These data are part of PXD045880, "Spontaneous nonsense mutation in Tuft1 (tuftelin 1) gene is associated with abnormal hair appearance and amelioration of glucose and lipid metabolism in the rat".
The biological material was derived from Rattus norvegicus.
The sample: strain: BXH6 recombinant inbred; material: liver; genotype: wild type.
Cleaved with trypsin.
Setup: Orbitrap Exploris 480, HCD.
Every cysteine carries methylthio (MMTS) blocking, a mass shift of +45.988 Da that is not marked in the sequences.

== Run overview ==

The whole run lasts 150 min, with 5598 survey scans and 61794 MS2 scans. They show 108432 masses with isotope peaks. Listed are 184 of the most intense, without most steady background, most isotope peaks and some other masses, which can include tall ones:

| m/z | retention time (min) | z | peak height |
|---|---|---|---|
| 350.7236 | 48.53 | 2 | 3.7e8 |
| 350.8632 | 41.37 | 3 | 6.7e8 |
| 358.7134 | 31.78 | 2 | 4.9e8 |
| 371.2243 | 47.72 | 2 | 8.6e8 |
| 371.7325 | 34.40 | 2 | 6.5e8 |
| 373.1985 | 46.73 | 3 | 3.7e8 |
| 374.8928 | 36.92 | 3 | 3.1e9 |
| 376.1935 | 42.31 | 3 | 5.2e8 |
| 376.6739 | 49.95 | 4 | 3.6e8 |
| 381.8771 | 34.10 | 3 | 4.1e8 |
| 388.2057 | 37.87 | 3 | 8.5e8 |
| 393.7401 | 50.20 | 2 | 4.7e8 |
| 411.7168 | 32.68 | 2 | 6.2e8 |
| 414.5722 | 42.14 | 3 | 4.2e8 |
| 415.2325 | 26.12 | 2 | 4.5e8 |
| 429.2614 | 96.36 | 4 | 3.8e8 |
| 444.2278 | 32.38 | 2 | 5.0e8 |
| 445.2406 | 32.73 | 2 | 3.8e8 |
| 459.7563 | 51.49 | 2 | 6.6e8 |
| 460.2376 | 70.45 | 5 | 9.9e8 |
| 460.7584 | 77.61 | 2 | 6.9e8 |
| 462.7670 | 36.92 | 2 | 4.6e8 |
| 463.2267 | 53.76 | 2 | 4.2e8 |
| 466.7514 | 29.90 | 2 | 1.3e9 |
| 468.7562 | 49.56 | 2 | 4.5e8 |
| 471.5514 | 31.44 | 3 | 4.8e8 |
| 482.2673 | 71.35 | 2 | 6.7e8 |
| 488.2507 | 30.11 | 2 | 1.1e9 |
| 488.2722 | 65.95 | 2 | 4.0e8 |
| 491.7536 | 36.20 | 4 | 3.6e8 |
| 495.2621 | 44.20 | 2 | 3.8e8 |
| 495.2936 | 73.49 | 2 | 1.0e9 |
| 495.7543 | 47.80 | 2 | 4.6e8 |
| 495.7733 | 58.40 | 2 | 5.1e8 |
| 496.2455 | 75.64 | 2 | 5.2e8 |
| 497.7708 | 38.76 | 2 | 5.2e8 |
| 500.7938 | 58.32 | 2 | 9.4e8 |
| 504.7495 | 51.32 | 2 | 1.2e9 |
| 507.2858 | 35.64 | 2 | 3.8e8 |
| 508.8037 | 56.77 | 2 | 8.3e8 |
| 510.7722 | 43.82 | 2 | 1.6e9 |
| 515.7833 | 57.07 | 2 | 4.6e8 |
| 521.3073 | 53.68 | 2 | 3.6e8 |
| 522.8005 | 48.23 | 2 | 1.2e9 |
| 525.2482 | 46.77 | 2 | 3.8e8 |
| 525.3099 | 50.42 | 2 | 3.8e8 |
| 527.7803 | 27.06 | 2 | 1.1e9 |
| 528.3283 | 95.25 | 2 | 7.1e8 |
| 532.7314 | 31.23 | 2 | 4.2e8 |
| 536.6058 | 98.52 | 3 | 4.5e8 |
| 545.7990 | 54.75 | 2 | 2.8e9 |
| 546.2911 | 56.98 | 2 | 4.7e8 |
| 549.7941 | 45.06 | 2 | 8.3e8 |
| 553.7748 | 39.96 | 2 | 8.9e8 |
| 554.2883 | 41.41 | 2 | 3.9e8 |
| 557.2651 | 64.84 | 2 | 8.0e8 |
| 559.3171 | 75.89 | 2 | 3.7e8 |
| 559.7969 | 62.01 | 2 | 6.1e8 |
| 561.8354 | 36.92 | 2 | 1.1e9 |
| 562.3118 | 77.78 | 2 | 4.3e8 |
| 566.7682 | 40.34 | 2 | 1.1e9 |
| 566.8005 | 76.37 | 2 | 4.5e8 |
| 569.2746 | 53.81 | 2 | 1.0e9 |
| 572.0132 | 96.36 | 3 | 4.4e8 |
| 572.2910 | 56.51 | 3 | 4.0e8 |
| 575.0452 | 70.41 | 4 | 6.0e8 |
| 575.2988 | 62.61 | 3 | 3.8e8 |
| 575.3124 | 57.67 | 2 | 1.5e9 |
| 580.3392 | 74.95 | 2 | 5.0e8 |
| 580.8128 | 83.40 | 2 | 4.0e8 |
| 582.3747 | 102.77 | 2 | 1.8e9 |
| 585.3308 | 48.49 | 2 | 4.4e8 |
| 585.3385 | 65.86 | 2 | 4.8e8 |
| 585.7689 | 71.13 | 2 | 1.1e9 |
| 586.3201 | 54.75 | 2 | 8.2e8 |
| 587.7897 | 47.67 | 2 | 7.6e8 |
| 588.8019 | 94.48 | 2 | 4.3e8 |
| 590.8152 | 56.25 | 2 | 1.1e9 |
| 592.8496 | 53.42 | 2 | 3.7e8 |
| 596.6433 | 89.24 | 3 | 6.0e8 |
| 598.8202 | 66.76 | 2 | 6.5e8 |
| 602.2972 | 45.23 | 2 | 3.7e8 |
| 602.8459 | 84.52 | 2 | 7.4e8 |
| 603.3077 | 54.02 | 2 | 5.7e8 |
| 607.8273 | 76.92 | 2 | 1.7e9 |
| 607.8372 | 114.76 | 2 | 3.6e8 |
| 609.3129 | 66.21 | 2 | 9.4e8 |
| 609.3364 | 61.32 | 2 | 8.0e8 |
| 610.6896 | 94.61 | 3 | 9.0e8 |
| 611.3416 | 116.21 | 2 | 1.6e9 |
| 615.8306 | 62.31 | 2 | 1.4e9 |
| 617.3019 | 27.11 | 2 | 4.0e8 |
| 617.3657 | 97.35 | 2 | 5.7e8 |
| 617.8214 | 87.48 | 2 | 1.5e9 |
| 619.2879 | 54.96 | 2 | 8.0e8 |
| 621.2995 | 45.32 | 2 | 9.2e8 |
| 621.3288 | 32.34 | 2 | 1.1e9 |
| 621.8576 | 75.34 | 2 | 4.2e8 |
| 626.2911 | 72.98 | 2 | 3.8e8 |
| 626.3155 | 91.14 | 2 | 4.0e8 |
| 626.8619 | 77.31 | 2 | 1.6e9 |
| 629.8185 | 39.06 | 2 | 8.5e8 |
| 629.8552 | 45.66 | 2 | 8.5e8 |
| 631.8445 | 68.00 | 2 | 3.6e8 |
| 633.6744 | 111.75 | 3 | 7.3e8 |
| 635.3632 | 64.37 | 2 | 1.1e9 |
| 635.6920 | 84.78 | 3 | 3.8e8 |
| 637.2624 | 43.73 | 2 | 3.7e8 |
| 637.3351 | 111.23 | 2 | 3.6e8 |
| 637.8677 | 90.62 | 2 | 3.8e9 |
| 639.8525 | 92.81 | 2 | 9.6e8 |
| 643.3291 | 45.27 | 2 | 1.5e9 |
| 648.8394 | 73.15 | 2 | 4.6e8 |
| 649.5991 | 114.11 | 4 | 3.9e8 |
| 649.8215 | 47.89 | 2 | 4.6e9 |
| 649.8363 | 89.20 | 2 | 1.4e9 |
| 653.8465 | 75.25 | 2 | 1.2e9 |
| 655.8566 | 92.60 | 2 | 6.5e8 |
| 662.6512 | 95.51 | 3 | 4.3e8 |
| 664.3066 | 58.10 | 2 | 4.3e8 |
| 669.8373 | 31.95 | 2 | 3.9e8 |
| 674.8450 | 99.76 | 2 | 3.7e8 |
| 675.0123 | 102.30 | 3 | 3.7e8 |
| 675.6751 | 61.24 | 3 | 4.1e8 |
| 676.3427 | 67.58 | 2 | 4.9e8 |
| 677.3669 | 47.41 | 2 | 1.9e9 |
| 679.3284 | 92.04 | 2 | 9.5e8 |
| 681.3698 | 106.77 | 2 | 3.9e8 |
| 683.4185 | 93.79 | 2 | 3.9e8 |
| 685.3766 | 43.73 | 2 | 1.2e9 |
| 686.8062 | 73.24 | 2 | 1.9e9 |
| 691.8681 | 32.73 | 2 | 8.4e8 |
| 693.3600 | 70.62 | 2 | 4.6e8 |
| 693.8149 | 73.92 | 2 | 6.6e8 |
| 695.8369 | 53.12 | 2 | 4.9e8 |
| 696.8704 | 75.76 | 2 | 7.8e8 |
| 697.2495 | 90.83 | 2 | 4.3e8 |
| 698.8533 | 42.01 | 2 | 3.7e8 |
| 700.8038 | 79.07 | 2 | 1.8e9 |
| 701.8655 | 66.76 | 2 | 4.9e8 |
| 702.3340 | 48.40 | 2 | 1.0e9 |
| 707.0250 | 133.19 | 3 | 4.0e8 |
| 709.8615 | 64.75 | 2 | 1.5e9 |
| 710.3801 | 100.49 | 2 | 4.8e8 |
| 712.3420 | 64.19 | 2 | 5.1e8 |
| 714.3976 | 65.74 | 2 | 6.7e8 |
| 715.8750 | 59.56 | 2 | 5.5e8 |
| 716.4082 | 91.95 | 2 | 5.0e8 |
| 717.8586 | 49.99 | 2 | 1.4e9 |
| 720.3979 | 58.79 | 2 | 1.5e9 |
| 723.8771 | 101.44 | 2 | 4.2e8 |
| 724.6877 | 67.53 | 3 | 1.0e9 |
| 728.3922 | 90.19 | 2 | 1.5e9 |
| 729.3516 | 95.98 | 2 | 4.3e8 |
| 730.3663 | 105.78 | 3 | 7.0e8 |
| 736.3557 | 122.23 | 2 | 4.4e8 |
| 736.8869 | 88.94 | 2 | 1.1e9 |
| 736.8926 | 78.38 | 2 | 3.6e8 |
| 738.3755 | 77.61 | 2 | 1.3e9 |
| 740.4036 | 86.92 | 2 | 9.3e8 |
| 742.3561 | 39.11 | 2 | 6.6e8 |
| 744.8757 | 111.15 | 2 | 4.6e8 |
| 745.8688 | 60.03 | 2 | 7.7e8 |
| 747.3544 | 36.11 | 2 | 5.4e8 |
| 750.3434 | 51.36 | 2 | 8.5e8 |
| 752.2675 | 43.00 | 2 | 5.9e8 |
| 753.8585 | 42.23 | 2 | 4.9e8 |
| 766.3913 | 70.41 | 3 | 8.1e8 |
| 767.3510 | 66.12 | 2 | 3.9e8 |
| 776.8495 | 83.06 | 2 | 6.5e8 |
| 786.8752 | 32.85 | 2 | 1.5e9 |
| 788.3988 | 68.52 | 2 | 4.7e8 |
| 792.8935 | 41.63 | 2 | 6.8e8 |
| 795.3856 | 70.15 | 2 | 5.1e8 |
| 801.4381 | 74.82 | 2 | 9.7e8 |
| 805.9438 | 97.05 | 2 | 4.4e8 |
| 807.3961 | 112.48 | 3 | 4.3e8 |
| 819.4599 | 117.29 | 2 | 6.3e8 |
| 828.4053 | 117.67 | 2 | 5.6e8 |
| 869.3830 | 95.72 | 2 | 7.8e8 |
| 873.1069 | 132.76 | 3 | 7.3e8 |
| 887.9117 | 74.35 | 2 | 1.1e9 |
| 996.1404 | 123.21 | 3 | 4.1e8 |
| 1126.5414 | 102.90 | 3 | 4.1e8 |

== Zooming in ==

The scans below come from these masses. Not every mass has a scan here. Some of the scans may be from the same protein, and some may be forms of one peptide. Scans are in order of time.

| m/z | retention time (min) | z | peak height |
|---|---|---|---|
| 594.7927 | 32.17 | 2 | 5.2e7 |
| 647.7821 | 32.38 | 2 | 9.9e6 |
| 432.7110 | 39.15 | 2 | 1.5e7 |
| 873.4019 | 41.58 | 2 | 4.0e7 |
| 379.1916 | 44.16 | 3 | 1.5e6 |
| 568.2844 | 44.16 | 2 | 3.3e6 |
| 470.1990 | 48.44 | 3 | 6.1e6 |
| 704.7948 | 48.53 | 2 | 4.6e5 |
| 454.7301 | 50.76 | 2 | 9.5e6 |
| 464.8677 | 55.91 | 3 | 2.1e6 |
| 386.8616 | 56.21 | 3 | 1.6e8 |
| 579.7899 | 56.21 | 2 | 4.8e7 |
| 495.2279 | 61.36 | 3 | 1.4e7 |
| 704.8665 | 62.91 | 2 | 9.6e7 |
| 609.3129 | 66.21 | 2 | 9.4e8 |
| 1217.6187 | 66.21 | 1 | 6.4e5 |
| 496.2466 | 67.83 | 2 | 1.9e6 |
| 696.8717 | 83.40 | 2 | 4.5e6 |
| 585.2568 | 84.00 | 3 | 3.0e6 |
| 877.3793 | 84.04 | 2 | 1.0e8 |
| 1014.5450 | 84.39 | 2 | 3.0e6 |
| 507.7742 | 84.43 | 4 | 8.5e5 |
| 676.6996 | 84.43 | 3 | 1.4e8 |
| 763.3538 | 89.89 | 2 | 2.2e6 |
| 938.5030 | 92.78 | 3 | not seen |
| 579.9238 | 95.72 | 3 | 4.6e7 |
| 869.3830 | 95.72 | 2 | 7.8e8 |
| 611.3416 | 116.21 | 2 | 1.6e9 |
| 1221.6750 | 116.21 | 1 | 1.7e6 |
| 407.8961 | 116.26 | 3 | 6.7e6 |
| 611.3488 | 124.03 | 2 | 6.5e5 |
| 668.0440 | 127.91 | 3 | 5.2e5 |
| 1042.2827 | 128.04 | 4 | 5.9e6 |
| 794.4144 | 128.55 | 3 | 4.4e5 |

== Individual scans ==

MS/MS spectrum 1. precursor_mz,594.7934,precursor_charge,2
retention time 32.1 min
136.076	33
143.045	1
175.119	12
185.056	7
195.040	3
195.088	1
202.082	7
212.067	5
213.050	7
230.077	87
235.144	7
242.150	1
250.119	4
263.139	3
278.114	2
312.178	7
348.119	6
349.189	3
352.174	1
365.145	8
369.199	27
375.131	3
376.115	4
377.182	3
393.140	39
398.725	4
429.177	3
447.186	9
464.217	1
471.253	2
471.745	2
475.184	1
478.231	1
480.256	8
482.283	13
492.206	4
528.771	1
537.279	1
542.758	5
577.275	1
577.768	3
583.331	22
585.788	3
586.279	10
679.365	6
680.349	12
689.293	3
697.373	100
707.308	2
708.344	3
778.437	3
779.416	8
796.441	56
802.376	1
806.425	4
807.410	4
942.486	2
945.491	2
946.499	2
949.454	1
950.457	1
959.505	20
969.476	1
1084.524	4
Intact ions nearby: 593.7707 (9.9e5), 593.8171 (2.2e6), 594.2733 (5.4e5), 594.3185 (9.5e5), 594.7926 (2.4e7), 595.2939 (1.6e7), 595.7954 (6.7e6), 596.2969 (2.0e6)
Call: DNYVNTIGHR, 0.99
Interpreted peaks: 136.076 = Y immonium, 175.119 = y1, 195.088 = internal GH, 202.082 = a2, 212.067 = b2-H2O, 213.050 = b2-NH3, 230.077 = b2, 235.144 = internal YV-CO, 250.119 = internal NY-CO, 263.139 = internal YV, 278.114 = internal NY, 312.178 = y2, 349.189 = y6++, 352.174 = y3-NH3, 365.145 = a3, 369.199 = y3, 375.131 = b3-H2O, 376.115 = b3-NH3, 377.182 = internal NYV, 393.140 = b3, 398.725 = y7++, 464.217 = a4, 471.253 = y8-H2O++, 471.745 = y8-NH3++, 475.184 = b4-NH3, 478.231 = internal YVNT, 480.256 = y8++, 482.283 = y4, 492.206 = b4, 537.279 = y9++, 583.331 = y5, 585.788 = prec-H2O++, 586.279 = prec-NH3++, 679.365 = y6-H2O, 680.349 = y6-NH3, 689.293 = b6-H2O, 697.373 = y6, 778.437 = y7-H2O, 779.416 = y7-NH3, 796.441 = y7, 802.376 = b7-H2O, 942.486 = y8-NH3, 959.505 = y8

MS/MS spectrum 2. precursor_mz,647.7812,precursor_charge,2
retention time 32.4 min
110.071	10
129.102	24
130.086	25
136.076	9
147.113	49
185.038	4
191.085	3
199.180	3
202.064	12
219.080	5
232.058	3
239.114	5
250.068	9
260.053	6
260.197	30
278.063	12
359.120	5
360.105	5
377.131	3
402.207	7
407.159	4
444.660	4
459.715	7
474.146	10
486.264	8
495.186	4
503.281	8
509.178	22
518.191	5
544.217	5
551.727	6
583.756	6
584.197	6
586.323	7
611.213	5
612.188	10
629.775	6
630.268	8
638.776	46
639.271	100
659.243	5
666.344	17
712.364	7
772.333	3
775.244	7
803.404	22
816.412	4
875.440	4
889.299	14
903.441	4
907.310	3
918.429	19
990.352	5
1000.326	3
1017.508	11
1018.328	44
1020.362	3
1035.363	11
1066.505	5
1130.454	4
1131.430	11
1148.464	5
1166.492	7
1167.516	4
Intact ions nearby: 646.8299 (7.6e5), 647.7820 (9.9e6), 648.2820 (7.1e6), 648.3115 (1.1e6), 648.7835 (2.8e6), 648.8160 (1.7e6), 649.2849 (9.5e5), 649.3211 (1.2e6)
Call: QCVDHYNEIK, 0.99
Interpreted peaks: 110.071 = H immonium, 129.102 = y1-H2O, 130.086 = y1-NH3, 136.076 = Y immonium, 147.113 = y1, 250.068 = a2, 260.053 = b2-H2O, 260.197 = y2, 278.063 = b2, 359.120 = b3-H2O, 360.105 = b3-NH3, 377.131 = b3, 402.207 = y6++, 407.159 = internal YNE, 444.660 = b7-H2O++, 459.715 = y7++, 474.146 = b4-H2O, 486.264 = y4-NH3, 503.281 = y4, 509.178 = b8-H2O++, 518.191 = b8++, 544.217 = internal HYNE, 583.756 = y9++, 611.213 = b5-H2O, 612.188 = b5-NH3, 638.776 = prec-H2O++, 639.271 = prec-NH3++, 666.344 = y5, 775.244 = b6-NH3, 803.404 = y6, 889.299 = b7-NH3, 918.429 = y7, 1017.508 = y8, 1018.328 = b8-NH3, 1035.363 = b8, 1130.454 = b9-H2O, 1131.430 = b9-NH3, 1148.464 = b9, 1166.492 = y9

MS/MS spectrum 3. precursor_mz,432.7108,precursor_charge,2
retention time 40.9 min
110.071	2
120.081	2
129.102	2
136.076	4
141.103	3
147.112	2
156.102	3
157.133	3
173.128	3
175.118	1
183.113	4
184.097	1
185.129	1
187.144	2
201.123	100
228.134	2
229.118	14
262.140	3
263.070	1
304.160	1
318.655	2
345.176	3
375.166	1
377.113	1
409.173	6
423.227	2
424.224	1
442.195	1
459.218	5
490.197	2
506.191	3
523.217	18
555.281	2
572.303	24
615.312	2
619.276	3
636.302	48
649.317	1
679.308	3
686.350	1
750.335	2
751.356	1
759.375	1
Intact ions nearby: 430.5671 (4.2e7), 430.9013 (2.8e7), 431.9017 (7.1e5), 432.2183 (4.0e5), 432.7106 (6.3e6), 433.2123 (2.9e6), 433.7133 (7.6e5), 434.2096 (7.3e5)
Call: DILNM(ox)DK, 0.99
Interpreted peaks: 129.102 = y1-H2O, 147.112 = y1, 201.123 = a2, 228.134 = internal LN, 229.118 = b2, 262.140 = y2, 263.070 = internal M(ox)D, 318.655 = y5++, 345.176 = y3-CH4SO, 377.113 = internal NM(ox)D, 409.173 = y3, 459.218 = y4-CH4SO, 490.197 = internal LNM(ox)D, 506.191 = y4-NH3, 523.217 = y4, 572.303 = y5-CH4SO, 619.276 = y5-NH3, 636.302 = y5

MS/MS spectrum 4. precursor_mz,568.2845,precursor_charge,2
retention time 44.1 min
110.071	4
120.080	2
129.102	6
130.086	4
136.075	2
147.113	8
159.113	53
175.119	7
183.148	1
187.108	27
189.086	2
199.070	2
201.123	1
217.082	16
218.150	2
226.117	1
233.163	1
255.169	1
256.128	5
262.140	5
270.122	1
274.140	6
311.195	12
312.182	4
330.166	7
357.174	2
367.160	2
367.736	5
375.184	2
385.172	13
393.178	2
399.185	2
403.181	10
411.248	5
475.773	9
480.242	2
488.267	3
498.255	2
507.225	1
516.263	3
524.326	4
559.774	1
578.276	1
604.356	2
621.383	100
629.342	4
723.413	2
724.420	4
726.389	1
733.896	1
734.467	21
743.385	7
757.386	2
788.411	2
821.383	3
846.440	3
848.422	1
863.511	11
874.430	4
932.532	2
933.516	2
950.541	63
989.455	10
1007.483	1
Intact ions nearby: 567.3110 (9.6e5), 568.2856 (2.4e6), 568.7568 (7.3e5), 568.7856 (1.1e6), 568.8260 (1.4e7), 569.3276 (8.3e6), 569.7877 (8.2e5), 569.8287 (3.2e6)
Call: MRDILNMDK, 0.99
Interpreted peaks: 129.102 = y1-H2O, 130.086 = y1-NH3, 147.113 = y1, 262.140 = y2, 375.184 = a3, 385.172 = b3-H2O, 393.178 = y3, 403.181 = b3, 488.267 = a4, 498.255 = b4-H2O, 507.225 = y4, 516.263 = b4, 559.774 = prec-NH3++, 629.342 = b5, 743.385 = b6, 848.422 = y7, 874.430 = b7, 989.455 = b8
Likely co-fragmented peptide: SVSELPIVHR (2+), giving 175.119 = y1, 187.108 = b2, 274.140 = b3, 411.248 = y3, 621.383 = y5, 734.467 = y6, 863.511 = y7, 950.541 = y8

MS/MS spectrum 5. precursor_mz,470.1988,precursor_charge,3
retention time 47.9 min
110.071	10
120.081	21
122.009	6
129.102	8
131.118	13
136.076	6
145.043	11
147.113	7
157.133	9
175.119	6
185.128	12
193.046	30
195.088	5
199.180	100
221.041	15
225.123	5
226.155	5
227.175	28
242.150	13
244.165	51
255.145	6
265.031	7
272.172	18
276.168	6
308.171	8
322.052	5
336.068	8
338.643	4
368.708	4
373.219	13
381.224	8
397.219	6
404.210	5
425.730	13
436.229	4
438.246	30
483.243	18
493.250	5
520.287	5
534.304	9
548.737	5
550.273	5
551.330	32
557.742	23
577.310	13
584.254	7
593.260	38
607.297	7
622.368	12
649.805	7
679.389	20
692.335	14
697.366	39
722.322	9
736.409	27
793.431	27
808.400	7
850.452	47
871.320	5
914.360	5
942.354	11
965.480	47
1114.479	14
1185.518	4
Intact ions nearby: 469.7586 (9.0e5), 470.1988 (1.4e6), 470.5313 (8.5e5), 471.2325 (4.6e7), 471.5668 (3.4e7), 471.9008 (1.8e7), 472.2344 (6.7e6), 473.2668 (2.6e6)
Call: M(ox)CHPSVDGFTPR, 0.90
Interpreted peaks: 110.071 = H immonium, 120.081 = F immonium, 175.119 = y1, 255.145 = y2-NH3, 272.172 = y2, 373.219 = y3, 520.287 = y4, 577.310 = y5, 692.335 = y6

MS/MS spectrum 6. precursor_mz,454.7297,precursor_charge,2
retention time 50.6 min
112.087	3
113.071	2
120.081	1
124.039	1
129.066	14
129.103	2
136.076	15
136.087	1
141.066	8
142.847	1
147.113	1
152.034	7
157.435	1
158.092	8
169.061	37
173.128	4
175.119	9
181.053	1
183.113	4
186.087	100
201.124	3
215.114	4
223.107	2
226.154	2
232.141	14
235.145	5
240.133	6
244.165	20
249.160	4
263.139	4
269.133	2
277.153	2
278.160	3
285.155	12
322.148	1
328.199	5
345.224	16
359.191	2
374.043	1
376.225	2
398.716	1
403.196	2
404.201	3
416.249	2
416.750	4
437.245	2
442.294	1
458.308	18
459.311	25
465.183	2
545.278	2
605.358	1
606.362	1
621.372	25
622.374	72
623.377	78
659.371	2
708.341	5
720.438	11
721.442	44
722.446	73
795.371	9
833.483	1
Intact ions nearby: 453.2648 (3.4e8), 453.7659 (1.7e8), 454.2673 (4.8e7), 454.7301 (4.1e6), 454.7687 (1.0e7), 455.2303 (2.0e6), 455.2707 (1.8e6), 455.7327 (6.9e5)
Call: ISYWDPK, 0.90
Interpreted peaks: 129.103 = y1-H2O, 136.076 = Y immonium, 147.113 = y1, 173.128 = a2, 183.113 = b2-H2O, 201.124 = b2, 226.154 = y2-H2O, 244.165 = y2, 359.191 = y3, 545.278 = y4, 708.341 = y5, 795.371 = y6
Likely co-fragmented peptide: GQVYILGR (2+), giving 175.119 = y1, 186.087 = b2, 232.141 = y2, 285.155 = b3, 345.224 = y3, 458.308 = y4, 621.372 = y5, 720.438 = y6

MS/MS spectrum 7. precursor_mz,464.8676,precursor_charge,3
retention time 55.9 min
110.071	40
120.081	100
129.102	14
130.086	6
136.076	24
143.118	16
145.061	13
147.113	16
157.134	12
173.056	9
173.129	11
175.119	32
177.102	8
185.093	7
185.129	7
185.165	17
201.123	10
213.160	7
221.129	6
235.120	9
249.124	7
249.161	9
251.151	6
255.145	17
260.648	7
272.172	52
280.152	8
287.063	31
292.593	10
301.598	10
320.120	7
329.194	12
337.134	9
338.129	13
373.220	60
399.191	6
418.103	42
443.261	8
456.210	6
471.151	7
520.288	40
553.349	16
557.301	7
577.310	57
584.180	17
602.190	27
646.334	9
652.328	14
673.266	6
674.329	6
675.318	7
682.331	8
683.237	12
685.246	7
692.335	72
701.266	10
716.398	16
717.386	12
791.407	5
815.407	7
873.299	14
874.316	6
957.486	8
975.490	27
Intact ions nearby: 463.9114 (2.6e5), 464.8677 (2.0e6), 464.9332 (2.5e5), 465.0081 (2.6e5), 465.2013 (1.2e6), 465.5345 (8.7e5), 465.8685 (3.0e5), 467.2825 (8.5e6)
Against scan 5, this peptide measures about 15.99 Da lighter. Shared peaks include that scan's y1, y2, y3, y4, y5 and y6.
Call: MCHPSVDGFTPR, 0.99
Interpreted peaks: 110.071 = H immonium, 120.081 = F immonium, 145.061 = internal DG-CO, 173.056 = internal DG, 175.119 = y1, 185.093 = internal PS, 221.129 = internal FT-CO, 235.120 = internal HP, 249.124 = internal FT, 255.145 = y2-NH3, 260.648 = y4++, 272.172 = y2, 280.152 = y5-H2O++, 287.063 = internal CH, 292.593 = b5-H2O++, 301.598 = b5++, 373.220 = y3, 418.103 = b3, 456.210 = internal PSVDG, 471.151 = internal CHPS, 520.288 = y4, 577.310 = y5, 584.180 = b5-H2O, 602.190 = b5, 674.329 = y6-H2O, 692.335 = y6, 791.407 = y7, 873.299 = b8, 957.486 = y9-H2O, 975.490 = y9

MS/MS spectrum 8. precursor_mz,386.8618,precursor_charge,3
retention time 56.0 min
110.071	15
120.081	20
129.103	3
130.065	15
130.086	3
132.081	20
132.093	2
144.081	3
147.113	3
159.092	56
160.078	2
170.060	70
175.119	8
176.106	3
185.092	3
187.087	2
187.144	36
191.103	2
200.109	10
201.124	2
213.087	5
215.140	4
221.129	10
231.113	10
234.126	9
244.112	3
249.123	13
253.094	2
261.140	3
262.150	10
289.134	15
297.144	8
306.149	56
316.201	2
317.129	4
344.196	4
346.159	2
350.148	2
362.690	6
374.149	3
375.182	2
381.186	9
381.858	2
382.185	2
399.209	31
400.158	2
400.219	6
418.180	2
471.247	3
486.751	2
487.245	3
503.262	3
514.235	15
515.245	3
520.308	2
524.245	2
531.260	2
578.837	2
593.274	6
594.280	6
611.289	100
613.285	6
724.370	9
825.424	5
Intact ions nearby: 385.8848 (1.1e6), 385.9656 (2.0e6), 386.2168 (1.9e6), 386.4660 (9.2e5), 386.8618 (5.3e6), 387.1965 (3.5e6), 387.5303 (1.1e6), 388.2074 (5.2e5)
Call: WFTIPDHSR, 0.99
Interpreted peaks: 110.071 = H immonium, 120.081 = F immonium, 159.092 = W immonium, 175.119 = y1, 185.092 = internal PD-CO, 187.144 = internal TI-CO, 191.103 = y3-H2O++, 200.109 = y3++, 213.087 = internal PD, 215.140 = internal TI, 221.129 = internal FT-CO, 231.113 = internal FT-H2O, 249.123 = internal FT, 253.094 = internal DH, 262.150 = y2, 297.144 = y5-H2O++, 306.149 = y5++, 350.148 = internal PDH, 362.690 = y6++, 381.186 = prec-NH3+++, 382.185 = y3-NH3, 399.209 = y3, 486.751 = y8++, 514.235 = y4, 593.274 = y5-H2O, 611.289 = y5, 724.370 = y6, 825.424 = y7

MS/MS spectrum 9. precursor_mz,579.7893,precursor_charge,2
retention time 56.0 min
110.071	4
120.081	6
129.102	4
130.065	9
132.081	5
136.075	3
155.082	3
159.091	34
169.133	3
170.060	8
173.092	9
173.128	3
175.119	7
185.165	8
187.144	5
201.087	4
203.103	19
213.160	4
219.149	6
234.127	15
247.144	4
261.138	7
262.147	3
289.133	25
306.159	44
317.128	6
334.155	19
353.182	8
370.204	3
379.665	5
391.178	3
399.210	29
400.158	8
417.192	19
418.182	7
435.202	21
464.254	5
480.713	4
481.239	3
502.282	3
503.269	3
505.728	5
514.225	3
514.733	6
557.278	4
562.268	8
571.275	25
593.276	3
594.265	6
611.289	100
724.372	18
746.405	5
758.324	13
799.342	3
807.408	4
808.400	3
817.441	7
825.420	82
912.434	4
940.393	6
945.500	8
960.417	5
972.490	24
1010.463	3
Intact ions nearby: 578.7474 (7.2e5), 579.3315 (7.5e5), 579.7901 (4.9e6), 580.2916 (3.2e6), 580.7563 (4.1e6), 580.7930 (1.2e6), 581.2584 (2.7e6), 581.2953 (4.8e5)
The same neutral mass as scan 8, in a different charge state and at about the same time. The peaks in common include that scan's y1, y2, y3, y5, y6 and y7.
Call: WFTIPDHSR, 0.99
Interpreted peaks: 110.071 = H immonium, 120.081 = F immonium, 159.091 = W immonium, 175.119 = y1, 262.147 = y2, 306.159 = a2, 334.155 = b2, 399.210 = y3, 417.192 = b3-H2O, 435.202 = b3, 571.275 = prec-NH3++, 593.276 = y5-H2O, 594.265 = y5-NH3, 611.289 = y5, 724.372 = y6, 807.408 = y7-H2O, 808.400 = y7-NH3, 825.420 = y7, 972.490 = y8

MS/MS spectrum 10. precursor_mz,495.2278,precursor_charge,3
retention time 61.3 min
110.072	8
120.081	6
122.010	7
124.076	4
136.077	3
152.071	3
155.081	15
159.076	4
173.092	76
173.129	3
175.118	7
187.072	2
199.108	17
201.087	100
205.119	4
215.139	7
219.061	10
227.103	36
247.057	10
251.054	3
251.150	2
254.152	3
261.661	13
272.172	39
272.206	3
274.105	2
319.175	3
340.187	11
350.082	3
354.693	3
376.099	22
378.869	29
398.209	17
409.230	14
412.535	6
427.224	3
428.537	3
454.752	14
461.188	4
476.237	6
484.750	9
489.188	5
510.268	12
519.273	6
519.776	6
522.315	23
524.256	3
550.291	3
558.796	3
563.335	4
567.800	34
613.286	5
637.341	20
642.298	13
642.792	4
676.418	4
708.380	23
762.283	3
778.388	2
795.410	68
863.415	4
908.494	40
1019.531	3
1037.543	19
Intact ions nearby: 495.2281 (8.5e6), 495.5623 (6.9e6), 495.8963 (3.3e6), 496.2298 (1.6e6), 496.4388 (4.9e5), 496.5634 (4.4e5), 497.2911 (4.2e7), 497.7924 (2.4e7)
Call: AECPELSADLHPR, 0.99
Interpreted peaks: 110.072 = H immonium, 159.076 = internal SA, 173.092 = a2, 175.118 = y1, 187.072 = internal AD, 199.108 = internal PE-CO, 201.087 = b2, 205.119 = y3++, 219.061 = internal CP-CO, 227.103 = internal PE, 247.057 = internal CP, 251.150 = internal LH, 261.661 = y4++, 272.172 = y2, 274.105 = internal SAD, 319.175 = y5++, 340.187 = internal PEL, 350.082 = b3, 354.693 = y6++, 376.099 = internal ECP, 378.869 = y10+++, 398.209 = y7++, 409.230 = y3, 428.537 = y11+++, 454.752 = y8++, 510.268 = y9-H2O++, 519.273 = y9++, 519.776 = y9++ isotope, 522.315 = y4, 558.796 = y10-H2O++, 567.800 = y10++, 613.286 = internal PELSAD, 637.341 = y5, 642.298 = y11++, 708.380 = y6, 778.388 = y7-NH3, 795.410 = y7, 908.494 = y8, 1019.531 = y9-H2O, 1037.543 = y9

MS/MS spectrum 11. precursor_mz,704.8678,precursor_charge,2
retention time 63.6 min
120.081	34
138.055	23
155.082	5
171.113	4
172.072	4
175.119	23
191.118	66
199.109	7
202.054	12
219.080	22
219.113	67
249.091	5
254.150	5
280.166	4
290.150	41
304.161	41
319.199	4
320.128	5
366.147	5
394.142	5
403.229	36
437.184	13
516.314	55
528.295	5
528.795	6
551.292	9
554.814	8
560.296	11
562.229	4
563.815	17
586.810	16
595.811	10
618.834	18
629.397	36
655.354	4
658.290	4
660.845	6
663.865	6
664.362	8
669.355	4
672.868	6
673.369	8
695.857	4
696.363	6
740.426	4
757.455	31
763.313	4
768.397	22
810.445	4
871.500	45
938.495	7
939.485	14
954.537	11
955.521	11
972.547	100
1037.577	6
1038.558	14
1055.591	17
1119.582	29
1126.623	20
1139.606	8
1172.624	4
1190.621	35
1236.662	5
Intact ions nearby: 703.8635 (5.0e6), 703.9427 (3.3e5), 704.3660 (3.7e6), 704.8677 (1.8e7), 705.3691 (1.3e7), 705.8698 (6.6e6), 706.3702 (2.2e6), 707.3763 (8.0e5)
Call: AFAM(ox)TNQILVER, 0.99
Interpreted peaks: 120.081 = F immonium, 175.119 = y1, 191.118 = a2, 219.080 = internal AM(ox), 219.113 = b2, 249.091 = internal M(ox)T, 290.150 = b3, 304.161 = y2, 320.128 = internal AM(ox)T, 366.147 = internal FAM(ox), 403.229 = y3, 437.184 = b4, 516.314 = y4, 528.295 = y9-CH4SO++, 528.795 = y9-CH4SO++ isotope, 551.292 = y9-H2O++, 560.296 = y9++, 563.815 = y10-CH4SO++, 586.810 = y10-H2O++, 595.811 = y10++, 629.397 = y5, 672.868 = prec-CH4SO++, 673.369 = prec-CH4SO++ isotope, 695.857 = prec-H2O++, 696.363 = prec-H2O++ isotope, 740.426 = y6-NH3, 757.455 = y6, 763.313 = b7-NH3, 871.500 = y7, 954.537 = y8-H2O, 955.521 = y8-NH3, 972.547 = y8, 1055.591 = y9-CH4SO, 1119.582 = y9, 1126.623 = y10-CH4SO, 1190.621 = y10

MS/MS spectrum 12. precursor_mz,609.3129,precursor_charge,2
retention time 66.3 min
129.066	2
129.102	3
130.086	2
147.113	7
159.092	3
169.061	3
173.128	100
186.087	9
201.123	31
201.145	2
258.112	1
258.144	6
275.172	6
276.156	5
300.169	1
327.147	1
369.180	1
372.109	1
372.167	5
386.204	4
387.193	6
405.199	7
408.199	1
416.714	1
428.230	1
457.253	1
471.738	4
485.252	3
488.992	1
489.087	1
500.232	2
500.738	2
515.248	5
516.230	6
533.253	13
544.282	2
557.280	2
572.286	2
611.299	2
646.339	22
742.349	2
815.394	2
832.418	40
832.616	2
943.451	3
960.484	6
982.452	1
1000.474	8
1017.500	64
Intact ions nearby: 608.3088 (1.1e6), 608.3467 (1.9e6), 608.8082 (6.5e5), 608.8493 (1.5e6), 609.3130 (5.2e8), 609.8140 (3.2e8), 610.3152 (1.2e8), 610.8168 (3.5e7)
Call: SLGQWLQEEK, 0.99
Interpreted peaks: 129.102 = y1-H2O, 130.086 = y1-NH3, 147.113 = y1, 159.092 = W immonium, 173.128 = a2, 186.087 = internal GQ, 201.123 = b2, 258.144 = b3, 276.156 = y2, 300.169 = internal WL, 369.180 = b4-NH3, 372.167 = internal GQW, 386.204 = b4, 387.193 = y3-H2O, 405.199 = y3, 408.199 = y6-NH3++, 416.714 = y6++, 428.230 = internal QWL, 471.738 = y7-H2O++, 485.252 = internal LGQW, 500.232 = internal LQEE, 500.738 = y8-NH3++, 515.248 = y4-H2O, 516.230 = y4-NH3, 533.253 = y4, 557.280 = y9-NH3++, 572.286 = b5, 646.339 = y5, 815.394 = y6-NH3, 832.418 = y6, 943.451 = y7-NH3, 960.484 = y7, 1000.474 = y8-NH3, 1017.500 = y8

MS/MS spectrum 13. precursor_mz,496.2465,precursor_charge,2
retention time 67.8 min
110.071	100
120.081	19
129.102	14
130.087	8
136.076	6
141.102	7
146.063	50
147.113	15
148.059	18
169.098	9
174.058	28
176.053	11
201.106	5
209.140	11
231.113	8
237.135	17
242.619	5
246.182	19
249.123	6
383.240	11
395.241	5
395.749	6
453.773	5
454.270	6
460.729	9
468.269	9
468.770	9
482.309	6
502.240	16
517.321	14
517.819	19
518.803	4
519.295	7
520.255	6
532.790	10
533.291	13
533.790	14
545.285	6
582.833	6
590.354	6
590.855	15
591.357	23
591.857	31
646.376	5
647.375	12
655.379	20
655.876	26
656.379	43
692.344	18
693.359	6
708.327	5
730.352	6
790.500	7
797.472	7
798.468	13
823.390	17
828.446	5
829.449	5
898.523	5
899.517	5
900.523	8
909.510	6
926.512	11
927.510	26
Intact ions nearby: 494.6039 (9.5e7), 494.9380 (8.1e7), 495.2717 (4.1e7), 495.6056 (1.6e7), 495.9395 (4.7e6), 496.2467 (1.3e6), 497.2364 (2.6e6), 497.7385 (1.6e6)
Call: APMFSWPR, 0.90
Interpreted peaks: 120.081 = F immonium, 141.102 = a2, 169.098 = b2, 460.729 = y7++, 545.285 = y4, 692.344 = y5, 823.390 = y6

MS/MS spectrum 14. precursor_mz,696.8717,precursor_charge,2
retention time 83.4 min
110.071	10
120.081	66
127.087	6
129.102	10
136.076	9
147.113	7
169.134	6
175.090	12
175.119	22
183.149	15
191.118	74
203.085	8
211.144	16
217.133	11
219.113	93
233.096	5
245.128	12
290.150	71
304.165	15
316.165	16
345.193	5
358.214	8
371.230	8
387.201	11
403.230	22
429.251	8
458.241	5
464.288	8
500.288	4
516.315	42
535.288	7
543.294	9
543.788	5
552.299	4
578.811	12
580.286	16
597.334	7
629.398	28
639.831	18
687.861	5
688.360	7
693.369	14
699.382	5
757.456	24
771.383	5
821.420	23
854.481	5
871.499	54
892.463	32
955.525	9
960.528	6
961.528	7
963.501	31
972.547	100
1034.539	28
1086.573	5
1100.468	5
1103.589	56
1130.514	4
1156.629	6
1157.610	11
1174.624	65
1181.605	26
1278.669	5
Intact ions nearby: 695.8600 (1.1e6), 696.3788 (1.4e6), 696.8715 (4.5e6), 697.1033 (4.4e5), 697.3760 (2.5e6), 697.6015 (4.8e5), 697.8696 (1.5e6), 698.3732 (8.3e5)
Relative to scan 11, the neutral mass is about 15.99 Da lighter. The peaks in common include that scan's y1, y2, y3, y4, y5, y6, y7 and y8. Shifted by that mass, divided by the ion's charge: scan 11's y9 to 1103.589, y9++ to 552.299, y10 to 1174.624.
Call: AFAMTNQILVER, 0.99
Interpreted peaks: 120.081 = F immonium, 175.090 = internal AM-CO, 175.119 = y1, 191.118 = a2, 203.085 = internal AM, 219.113 = b2, 233.096 = internal MT, 290.150 = b3, 304.165 = y2, 403.230 = y3, 516.315 = y4, 543.294 = y9-H2O++, 543.788 = y9-NH3++, 552.299 = y9++, 578.811 = y10-H2O++, 629.398 = y5, 687.861 = prec-H2O++, 688.360 = prec-NH3++, 757.456 = y6, 871.499 = y7, 955.525 = y8-NH3, 972.547 = y8, 1103.589 = y9, 1174.624 = y10

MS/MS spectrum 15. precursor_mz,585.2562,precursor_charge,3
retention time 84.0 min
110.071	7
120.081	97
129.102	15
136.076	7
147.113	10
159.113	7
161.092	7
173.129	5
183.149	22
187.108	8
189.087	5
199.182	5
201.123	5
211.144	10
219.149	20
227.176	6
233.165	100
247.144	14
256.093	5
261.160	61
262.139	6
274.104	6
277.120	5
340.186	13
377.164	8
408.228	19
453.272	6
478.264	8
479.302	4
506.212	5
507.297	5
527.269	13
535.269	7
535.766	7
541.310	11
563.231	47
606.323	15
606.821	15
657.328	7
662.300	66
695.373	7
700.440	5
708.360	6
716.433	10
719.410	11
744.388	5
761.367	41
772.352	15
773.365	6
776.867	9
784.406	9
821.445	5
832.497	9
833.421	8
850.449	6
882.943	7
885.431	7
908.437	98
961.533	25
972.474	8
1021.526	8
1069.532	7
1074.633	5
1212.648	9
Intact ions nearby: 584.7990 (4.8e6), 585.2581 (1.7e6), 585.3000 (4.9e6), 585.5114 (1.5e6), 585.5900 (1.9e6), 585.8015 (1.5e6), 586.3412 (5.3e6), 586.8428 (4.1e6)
Call: TSACFEPSLDYM(ox)VTK, 0.99
Interpreted peaks: 120.081 = F immonium, 129.102 = y1-H2O, 136.076 = Y immonium, 147.113 = y1, 161.092 = a2, 189.087 = b2, 535.269 = y9++, 535.766 = y9++ isotope, 657.328 = y5, 708.360 = y6-CH4SO, 772.352 = y6, 821.445 = y7-CH4SO, 885.431 = y7, 972.474 = y8, 1069.532 = y9

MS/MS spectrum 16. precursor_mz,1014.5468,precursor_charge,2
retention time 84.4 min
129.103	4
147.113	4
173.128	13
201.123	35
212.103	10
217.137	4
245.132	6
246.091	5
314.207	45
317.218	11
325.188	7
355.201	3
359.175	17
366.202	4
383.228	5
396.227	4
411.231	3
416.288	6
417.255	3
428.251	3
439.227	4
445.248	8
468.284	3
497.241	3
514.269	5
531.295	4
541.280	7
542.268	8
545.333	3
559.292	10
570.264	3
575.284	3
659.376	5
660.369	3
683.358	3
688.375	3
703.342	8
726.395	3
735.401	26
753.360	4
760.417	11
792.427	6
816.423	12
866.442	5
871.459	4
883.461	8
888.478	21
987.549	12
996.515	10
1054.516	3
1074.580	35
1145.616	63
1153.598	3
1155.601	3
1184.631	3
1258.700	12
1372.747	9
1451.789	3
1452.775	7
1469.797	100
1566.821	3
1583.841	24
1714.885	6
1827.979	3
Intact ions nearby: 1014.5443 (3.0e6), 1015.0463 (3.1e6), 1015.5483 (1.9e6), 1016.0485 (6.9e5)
Call: TVLMNPNIASVQTNEVGLK, 0.99
Interpreted peaks: 129.103 = y1-H2O, 147.113 = y1, 173.128 = a2, 201.123 = b2, 212.103 = internal NP, 217.137 = internal LM-CO, 245.132 = internal LM, 246.091 = internal MN, 314.207 = b3, 317.218 = y3, 325.188 = internal PNI, 359.175 = internal LMN, 396.227 = internal PNIA, 416.288 = y4, 417.255 = a4, 439.227 = internal NPNI, 445.248 = b4, 531.295 = a5, 541.280 = b5-H2O, 542.268 = b5-NH3, 545.333 = y5, 559.292 = b5, 659.376 = y6, 726.395 = y14-H2O++, 735.401 = y14++, 753.360 = b7-NH3, 760.417 = y7, 792.427 = y15++, 866.442 = b8-NH3, 871.459 = y8-NH3, 888.478 = y8, 987.549 = y9, 1074.580 = y10, 1145.616 = y11, 1258.700 = y12, 1372.747 = y13, 1451.789 = y14-H2O, 1452.775 = y14-NH3, 1469.797 = y14, 1566.821 = y15-NH3, 1583.841 = y15, 1714.885 = y16, 1827.979 = y17

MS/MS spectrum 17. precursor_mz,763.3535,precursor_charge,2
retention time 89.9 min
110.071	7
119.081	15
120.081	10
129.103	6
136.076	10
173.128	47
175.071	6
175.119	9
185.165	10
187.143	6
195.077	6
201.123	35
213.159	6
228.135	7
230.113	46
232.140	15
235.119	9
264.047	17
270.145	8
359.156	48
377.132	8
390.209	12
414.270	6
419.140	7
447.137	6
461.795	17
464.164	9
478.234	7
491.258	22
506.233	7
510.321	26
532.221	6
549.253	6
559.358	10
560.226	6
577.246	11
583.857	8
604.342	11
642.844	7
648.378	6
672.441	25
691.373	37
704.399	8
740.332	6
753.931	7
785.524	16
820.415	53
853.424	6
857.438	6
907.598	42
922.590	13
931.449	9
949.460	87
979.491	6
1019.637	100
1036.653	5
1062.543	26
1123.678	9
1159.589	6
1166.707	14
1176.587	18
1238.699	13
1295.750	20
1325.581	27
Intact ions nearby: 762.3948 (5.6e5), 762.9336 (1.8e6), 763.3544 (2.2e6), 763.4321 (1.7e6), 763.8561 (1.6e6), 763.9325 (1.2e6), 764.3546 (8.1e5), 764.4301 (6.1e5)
Call: SLCNLEESITSAGR, 0.99
Interpreted peaks: 173.128 = a2, 175.119 = y1, 201.123 = b2, 228.135 = internal NL, 232.140 = y2, 264.047 = internal CN, 377.132 = internal LCN, 390.209 = y4, 447.137 = b4-NH3, 464.164 = b4, 491.258 = y5, 549.253 = a5, 560.226 = b5-NH3, 577.246 = b5, 604.342 = y6, 691.373 = y7, 820.415 = y8, 931.449 = y9-H2O, 949.460 = y9, 1062.543 = y10, 1176.587 = y11, 1325.581 = y12
Likely co-fragmented peptide: TQEFPHILTLIGR (2+), giving 230.113 = b2, 359.156 = b3, 559.358 = y5, 672.441 = y6, 740.332 = b6, 785.524 = y7, 853.424 = b7, 1019.637 = y9, 1166.707 = y10, 1295.750 = y11

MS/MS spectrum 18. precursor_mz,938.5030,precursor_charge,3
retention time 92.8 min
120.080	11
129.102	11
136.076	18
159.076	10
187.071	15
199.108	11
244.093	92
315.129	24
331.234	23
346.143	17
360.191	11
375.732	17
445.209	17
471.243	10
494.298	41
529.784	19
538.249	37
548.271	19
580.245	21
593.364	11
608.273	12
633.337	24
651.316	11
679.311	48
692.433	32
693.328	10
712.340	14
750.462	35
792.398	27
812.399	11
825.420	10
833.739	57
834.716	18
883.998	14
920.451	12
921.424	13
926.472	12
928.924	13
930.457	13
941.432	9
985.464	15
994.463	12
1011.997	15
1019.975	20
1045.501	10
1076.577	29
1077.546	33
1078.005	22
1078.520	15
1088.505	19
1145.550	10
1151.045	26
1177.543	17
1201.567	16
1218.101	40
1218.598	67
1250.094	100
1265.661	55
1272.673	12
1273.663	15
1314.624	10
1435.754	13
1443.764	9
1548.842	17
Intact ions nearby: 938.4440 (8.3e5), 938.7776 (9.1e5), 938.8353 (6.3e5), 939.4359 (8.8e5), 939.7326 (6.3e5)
Call: REVLNYTTVPVYLPEITIGAHQGSR, 0.90
Interpreted peaks: 136.076 = Y immonium, 529.784 = b9-H2O++, 633.337 = y12++, 712.340 = y7, 825.420 = y8, 926.472 = y9, 1076.577 = b9, 1265.661 = y12, 1272.673 = b11, 1435.754 = b12, 1548.842 = b13

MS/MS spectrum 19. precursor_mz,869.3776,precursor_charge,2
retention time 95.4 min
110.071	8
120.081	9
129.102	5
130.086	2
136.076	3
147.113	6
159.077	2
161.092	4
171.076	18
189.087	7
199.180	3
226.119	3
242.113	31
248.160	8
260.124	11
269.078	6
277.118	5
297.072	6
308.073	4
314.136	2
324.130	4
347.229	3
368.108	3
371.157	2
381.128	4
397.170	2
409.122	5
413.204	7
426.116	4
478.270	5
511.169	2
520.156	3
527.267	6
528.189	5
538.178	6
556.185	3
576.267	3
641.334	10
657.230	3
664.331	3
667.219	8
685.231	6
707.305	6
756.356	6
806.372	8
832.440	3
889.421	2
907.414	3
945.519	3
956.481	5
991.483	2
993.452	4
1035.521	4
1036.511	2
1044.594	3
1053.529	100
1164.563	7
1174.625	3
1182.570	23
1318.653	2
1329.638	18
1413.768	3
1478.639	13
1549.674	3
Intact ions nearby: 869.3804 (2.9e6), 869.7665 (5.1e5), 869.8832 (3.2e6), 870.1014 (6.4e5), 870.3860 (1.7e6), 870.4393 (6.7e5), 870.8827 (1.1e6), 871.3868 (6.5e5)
Relative to scan 15, the neutral mass is about 16.01 Da lighter. Shared peaks include that scan's b2 and y1. Moved by the same mass, divided by the ion's charge: scan 15's y5 to 641.334, y6 to 756.356, y8 to 956.481, y9 to 1053.529, y9++ to 527.267.
Call: TSACFEPSLDYMVTK, 0.99
Interpreted peaks: 120.081 = F immonium, 129.102 = y1-H2O, 130.086 = y1-NH3, 136.076 = Y immonium, 147.113 = y1, 159.077 = internal SA, 161.092 = a2, 171.076 = b2-H2O, 189.087 = b2, 242.113 = b3-H2O, 248.160 = y2, 260.124 = b3, 269.078 = internal CF-CO, 277.118 = internal FE, 297.072 = internal CF, 308.073 = internal SAC, 314.136 = internal EPS, 347.229 = y3, 368.108 = internal ACF, 381.128 = a4, 409.122 = b4, 413.204 = internal PSLD, 426.116 = internal CFE, 478.270 = y4, 527.267 = y9++, 538.178 = b5-H2O, 556.185 = b5, 576.267 = internal PSLDY, 641.334 = y5, 667.219 = b6-H2O, 685.231 = b6, 707.305 = internal PSLDYM, 756.356 = y6, 956.481 = y8, 1035.521 = y9-H2O, 1053.529 = y9, 1164.563 = y10-H2O, 1182.570 = y10, 1329.638 = y11, 1478.639 = y12, 1549.674 = y13

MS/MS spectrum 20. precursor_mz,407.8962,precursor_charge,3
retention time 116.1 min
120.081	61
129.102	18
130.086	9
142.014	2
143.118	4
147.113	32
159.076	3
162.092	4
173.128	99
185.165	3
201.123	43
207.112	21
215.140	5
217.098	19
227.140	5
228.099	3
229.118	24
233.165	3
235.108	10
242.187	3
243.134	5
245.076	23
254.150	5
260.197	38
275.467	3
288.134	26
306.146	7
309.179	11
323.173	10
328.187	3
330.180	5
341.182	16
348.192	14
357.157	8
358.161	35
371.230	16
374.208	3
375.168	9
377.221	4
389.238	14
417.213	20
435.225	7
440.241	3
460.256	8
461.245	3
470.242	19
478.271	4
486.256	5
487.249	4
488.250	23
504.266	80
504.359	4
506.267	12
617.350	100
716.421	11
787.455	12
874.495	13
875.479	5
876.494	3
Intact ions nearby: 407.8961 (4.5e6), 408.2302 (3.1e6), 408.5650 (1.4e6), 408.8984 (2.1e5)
Call: SIFSAVLDELK, 0.99
Interpreted peaks: 120.081 = F immonium, 129.102 = y1-H2O, 130.086 = y1-NH3, 147.113 = y1, 159.076 = internal SA, 173.128 = a2, 201.123 = b2, 207.112 = internal FS-CO, 215.140 = internal EL-CO, 217.098 = internal FS-H2O, 229.118 = internal LD, 235.108 = internal FS, 242.187 = y2-H2O, 243.134 = internal EL, 245.076 = internal DE, 260.197 = y2, 288.134 = internal FSA-H2O, 306.146 = internal FSA, 309.179 = y5++, 328.187 = internal VLD, 330.180 = b3-H2O, 348.192 = b3, 358.161 = internal LDE, 371.230 = y3-H2O, 389.238 = y3, 417.213 = b4-H2O, 435.225 = b4, 486.256 = y4-H2O, 488.250 = b5-H2O, 504.266 = y4, 506.267 = b5, 617.350 = y5, 716.421 = y6, 787.455 = y7, 874.495 = y8

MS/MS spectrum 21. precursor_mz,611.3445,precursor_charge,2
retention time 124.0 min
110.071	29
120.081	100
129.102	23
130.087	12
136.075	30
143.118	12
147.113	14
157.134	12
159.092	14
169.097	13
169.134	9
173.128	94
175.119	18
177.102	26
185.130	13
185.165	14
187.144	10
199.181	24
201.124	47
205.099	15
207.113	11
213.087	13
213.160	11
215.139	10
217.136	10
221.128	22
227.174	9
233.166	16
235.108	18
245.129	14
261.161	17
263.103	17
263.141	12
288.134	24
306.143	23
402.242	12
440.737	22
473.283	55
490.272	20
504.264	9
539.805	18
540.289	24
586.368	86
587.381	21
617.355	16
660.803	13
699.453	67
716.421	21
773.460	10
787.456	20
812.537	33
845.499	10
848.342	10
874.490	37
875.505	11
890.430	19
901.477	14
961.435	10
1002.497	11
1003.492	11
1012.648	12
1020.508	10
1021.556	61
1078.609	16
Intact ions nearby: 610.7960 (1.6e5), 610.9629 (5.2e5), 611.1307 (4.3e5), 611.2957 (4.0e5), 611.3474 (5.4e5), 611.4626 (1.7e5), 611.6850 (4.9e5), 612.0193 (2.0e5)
Same neutral mass as scan 20, in a different charge state, but 8 min later. Shared peaks include scan 20's b2, y1, y4, y5, y6, y7 and y8.
Call: SIFSAVLDELK, 0.99
Interpreted peaks: 120.081 = F immonium, 129.102 = y1-H2O, 130.087 = y1-NH3, 147.113 = y1, 173.128 = a2, 201.124 = b2, 288.134 = internal FSA-H2O, 306.143 = internal FSA, 504.264 = y4, 617.355 = y5, 716.421 = y6, 787.456 = y7, 874.490 = y8, 1021.556 = y9

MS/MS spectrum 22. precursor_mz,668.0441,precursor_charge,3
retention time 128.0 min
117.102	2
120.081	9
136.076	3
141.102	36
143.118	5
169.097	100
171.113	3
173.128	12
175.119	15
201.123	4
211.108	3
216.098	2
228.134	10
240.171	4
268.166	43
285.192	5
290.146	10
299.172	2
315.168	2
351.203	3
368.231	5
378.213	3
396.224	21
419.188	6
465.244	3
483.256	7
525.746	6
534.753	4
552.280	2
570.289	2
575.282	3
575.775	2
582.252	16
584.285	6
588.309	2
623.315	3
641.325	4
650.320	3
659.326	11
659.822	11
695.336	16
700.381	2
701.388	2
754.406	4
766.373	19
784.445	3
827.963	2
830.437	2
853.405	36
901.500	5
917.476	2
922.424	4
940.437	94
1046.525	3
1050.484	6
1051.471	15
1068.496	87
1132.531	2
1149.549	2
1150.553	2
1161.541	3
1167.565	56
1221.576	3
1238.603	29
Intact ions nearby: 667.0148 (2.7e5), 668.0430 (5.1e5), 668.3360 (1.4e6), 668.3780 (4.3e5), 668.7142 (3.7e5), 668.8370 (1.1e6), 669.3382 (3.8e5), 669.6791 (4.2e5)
Call: SIFSAVLDELKVAQAPWK, 0.90
Interpreted peaks: 120.081 = F immonium, 173.128 = a2, 201.123 = b2, 315.168 = y5++, 700.381 = y6, 784.445 = y14++, 827.963 = y15++, 901.500 = y16++

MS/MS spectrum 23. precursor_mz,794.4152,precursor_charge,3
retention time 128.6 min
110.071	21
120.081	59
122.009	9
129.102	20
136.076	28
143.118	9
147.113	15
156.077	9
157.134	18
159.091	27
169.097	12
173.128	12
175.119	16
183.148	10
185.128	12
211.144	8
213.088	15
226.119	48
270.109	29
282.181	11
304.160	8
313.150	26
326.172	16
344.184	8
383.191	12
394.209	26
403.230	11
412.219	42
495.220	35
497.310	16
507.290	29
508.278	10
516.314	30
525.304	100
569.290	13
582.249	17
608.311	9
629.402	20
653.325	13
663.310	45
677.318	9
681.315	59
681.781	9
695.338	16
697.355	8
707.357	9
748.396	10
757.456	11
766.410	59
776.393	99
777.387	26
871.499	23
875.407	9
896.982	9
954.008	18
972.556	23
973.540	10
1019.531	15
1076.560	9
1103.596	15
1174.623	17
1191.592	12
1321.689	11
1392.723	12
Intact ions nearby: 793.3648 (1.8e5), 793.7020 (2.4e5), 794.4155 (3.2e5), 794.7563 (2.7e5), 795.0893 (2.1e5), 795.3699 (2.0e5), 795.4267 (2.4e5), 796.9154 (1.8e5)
Against scan 14, this peptide measures about 988.49 Da heavier. Shared peaks include scan 14's y3, y4, y5, y6, y7, y8, y9 and y10.
Call: ETLMDLGTKAFAMTNQILVER, 0.99
Interpreted peaks: 120.081 = F immonium, 175.119 = y1, 213.088 = b2-H2O, 304.160 = y2, 326.172 = b3-H2O, 344.184 = b3, 403.230 = y3, 516.314 = y4, 629.402 = y5, 757.456 = y6, 871.499 = y7, 954.008 = y17++, 972.556 = y8, 1019.531 = y18++, 1103.596 = y9, 1174.623 = y10, 1321.689 = y11, 1392.723 = y12

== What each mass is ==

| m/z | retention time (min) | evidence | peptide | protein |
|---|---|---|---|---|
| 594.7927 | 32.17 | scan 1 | DNYVNTIGHR | Eci1 |
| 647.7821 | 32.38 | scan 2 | QCVDHYNEIK | Ndufa10 |
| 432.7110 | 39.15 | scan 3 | DILNM(ox)DK | Cps1 |
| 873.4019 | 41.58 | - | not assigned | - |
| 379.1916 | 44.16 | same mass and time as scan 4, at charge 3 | MRDILNMDK | Cps1 |
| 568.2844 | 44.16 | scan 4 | MRDILNMDK | Cps1 |
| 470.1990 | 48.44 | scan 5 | M(ox)CHPSVDGFTPR | Cps1 |
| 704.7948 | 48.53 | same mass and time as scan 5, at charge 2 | M(ox)CHPSVDGFTPR | Cps1 |
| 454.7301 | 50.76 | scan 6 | ISYWDPK | Ttpa |
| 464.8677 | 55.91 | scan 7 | MCHPSVDGFTPR | Cps1 |
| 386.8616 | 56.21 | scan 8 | WFTIPDHSR | Eci1 |
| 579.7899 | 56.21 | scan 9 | WFTIPDHSR | Eci1 |
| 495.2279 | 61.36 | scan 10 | AECPELSADLHPR | Ttpa |
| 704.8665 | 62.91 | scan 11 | AFAM(ox)TNQILVER | Cps1 |
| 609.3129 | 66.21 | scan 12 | SLGQWLQEEK | Cps1 |
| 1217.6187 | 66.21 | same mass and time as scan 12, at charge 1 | SLGQWLQEEK | Cps1 |
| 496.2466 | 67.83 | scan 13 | APMFSWPR | Cps1 |
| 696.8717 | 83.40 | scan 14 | AFAMTNQILVER | Cps1 |
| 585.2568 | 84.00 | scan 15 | TSACFEPSLDYM(ox)VTK | Cps1 |
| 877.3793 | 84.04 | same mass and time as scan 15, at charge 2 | TSACFEPSLDYM(ox)VTK | Cps1 |
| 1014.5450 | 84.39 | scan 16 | TVLMNPNIASVQTNEVGLK | Cps1 |
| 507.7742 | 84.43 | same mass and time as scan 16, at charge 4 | TVLMNPNIASVQTNEVGLK | Cps1 |
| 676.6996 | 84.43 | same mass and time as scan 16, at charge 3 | TVLMNPNIASVQTNEVGLK | Cps1 |
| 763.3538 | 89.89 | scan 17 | SLCNLEESITSAGR | Fam98b |
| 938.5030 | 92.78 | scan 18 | REVLNYTTVPVYLPEITIGAHQGSR | Ndufa10 |
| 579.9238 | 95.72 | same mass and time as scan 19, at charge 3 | TSACFEPSLDYMVTK | Cps1 |
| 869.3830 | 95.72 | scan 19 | TSACFEPSLDYMVTK | Cps1 |
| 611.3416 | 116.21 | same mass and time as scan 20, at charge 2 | SIFSAVLDELK | Cps1 |
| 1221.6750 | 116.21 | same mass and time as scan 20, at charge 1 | SIFSAVLDELK | Cps1 |
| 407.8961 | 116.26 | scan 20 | SIFSAVLDELK | Cps1 |
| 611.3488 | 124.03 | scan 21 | SIFSAVLDELK | Cps1 |
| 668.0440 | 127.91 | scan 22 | SIFSAVLDELKVAQAPWK | Cps1 |
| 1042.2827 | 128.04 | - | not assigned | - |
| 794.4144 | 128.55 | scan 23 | ETLMDLGTKAFAMTNQILVER | Cps1 |

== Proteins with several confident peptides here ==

- Scans 1, 8 and 9: 2 peptides of Enoyl-CoA delta isomerase 1, mitochondrial (Eci1, P23965). These scans cover residues 178-187 and 230-238 of its 289 residues.
- Scans 2 and 18: 2 peptides of NADH dehydrogenase [ubiquinone] 1 alpha subcomplex subunit 10, mitochondrial (Ndufa10, Q561S0). These scans cover residues 182-191 and 302-326 of its 355 residues.
- Scans 3, 4, 5, 7, 11, 12, 13, 14, 15, 16, 19, 20, 21, 22 and 23: 11 peptides of Carbamoyl-phosphate synthase [ammonia], mitochondrial (Cps1, P07756). These scans cover residues 148-157, 459-477, 604-624, 758-772, 815-826, 881-889, 1090-1107 and 1310-1317 of its 1500 residues.
- Scans 6 and 10: 2 peptides of Alpha-tocopherol transfer protein (Ttpa, P41034). These scans cover residues 78-90 and 119-125 of its 278 residues.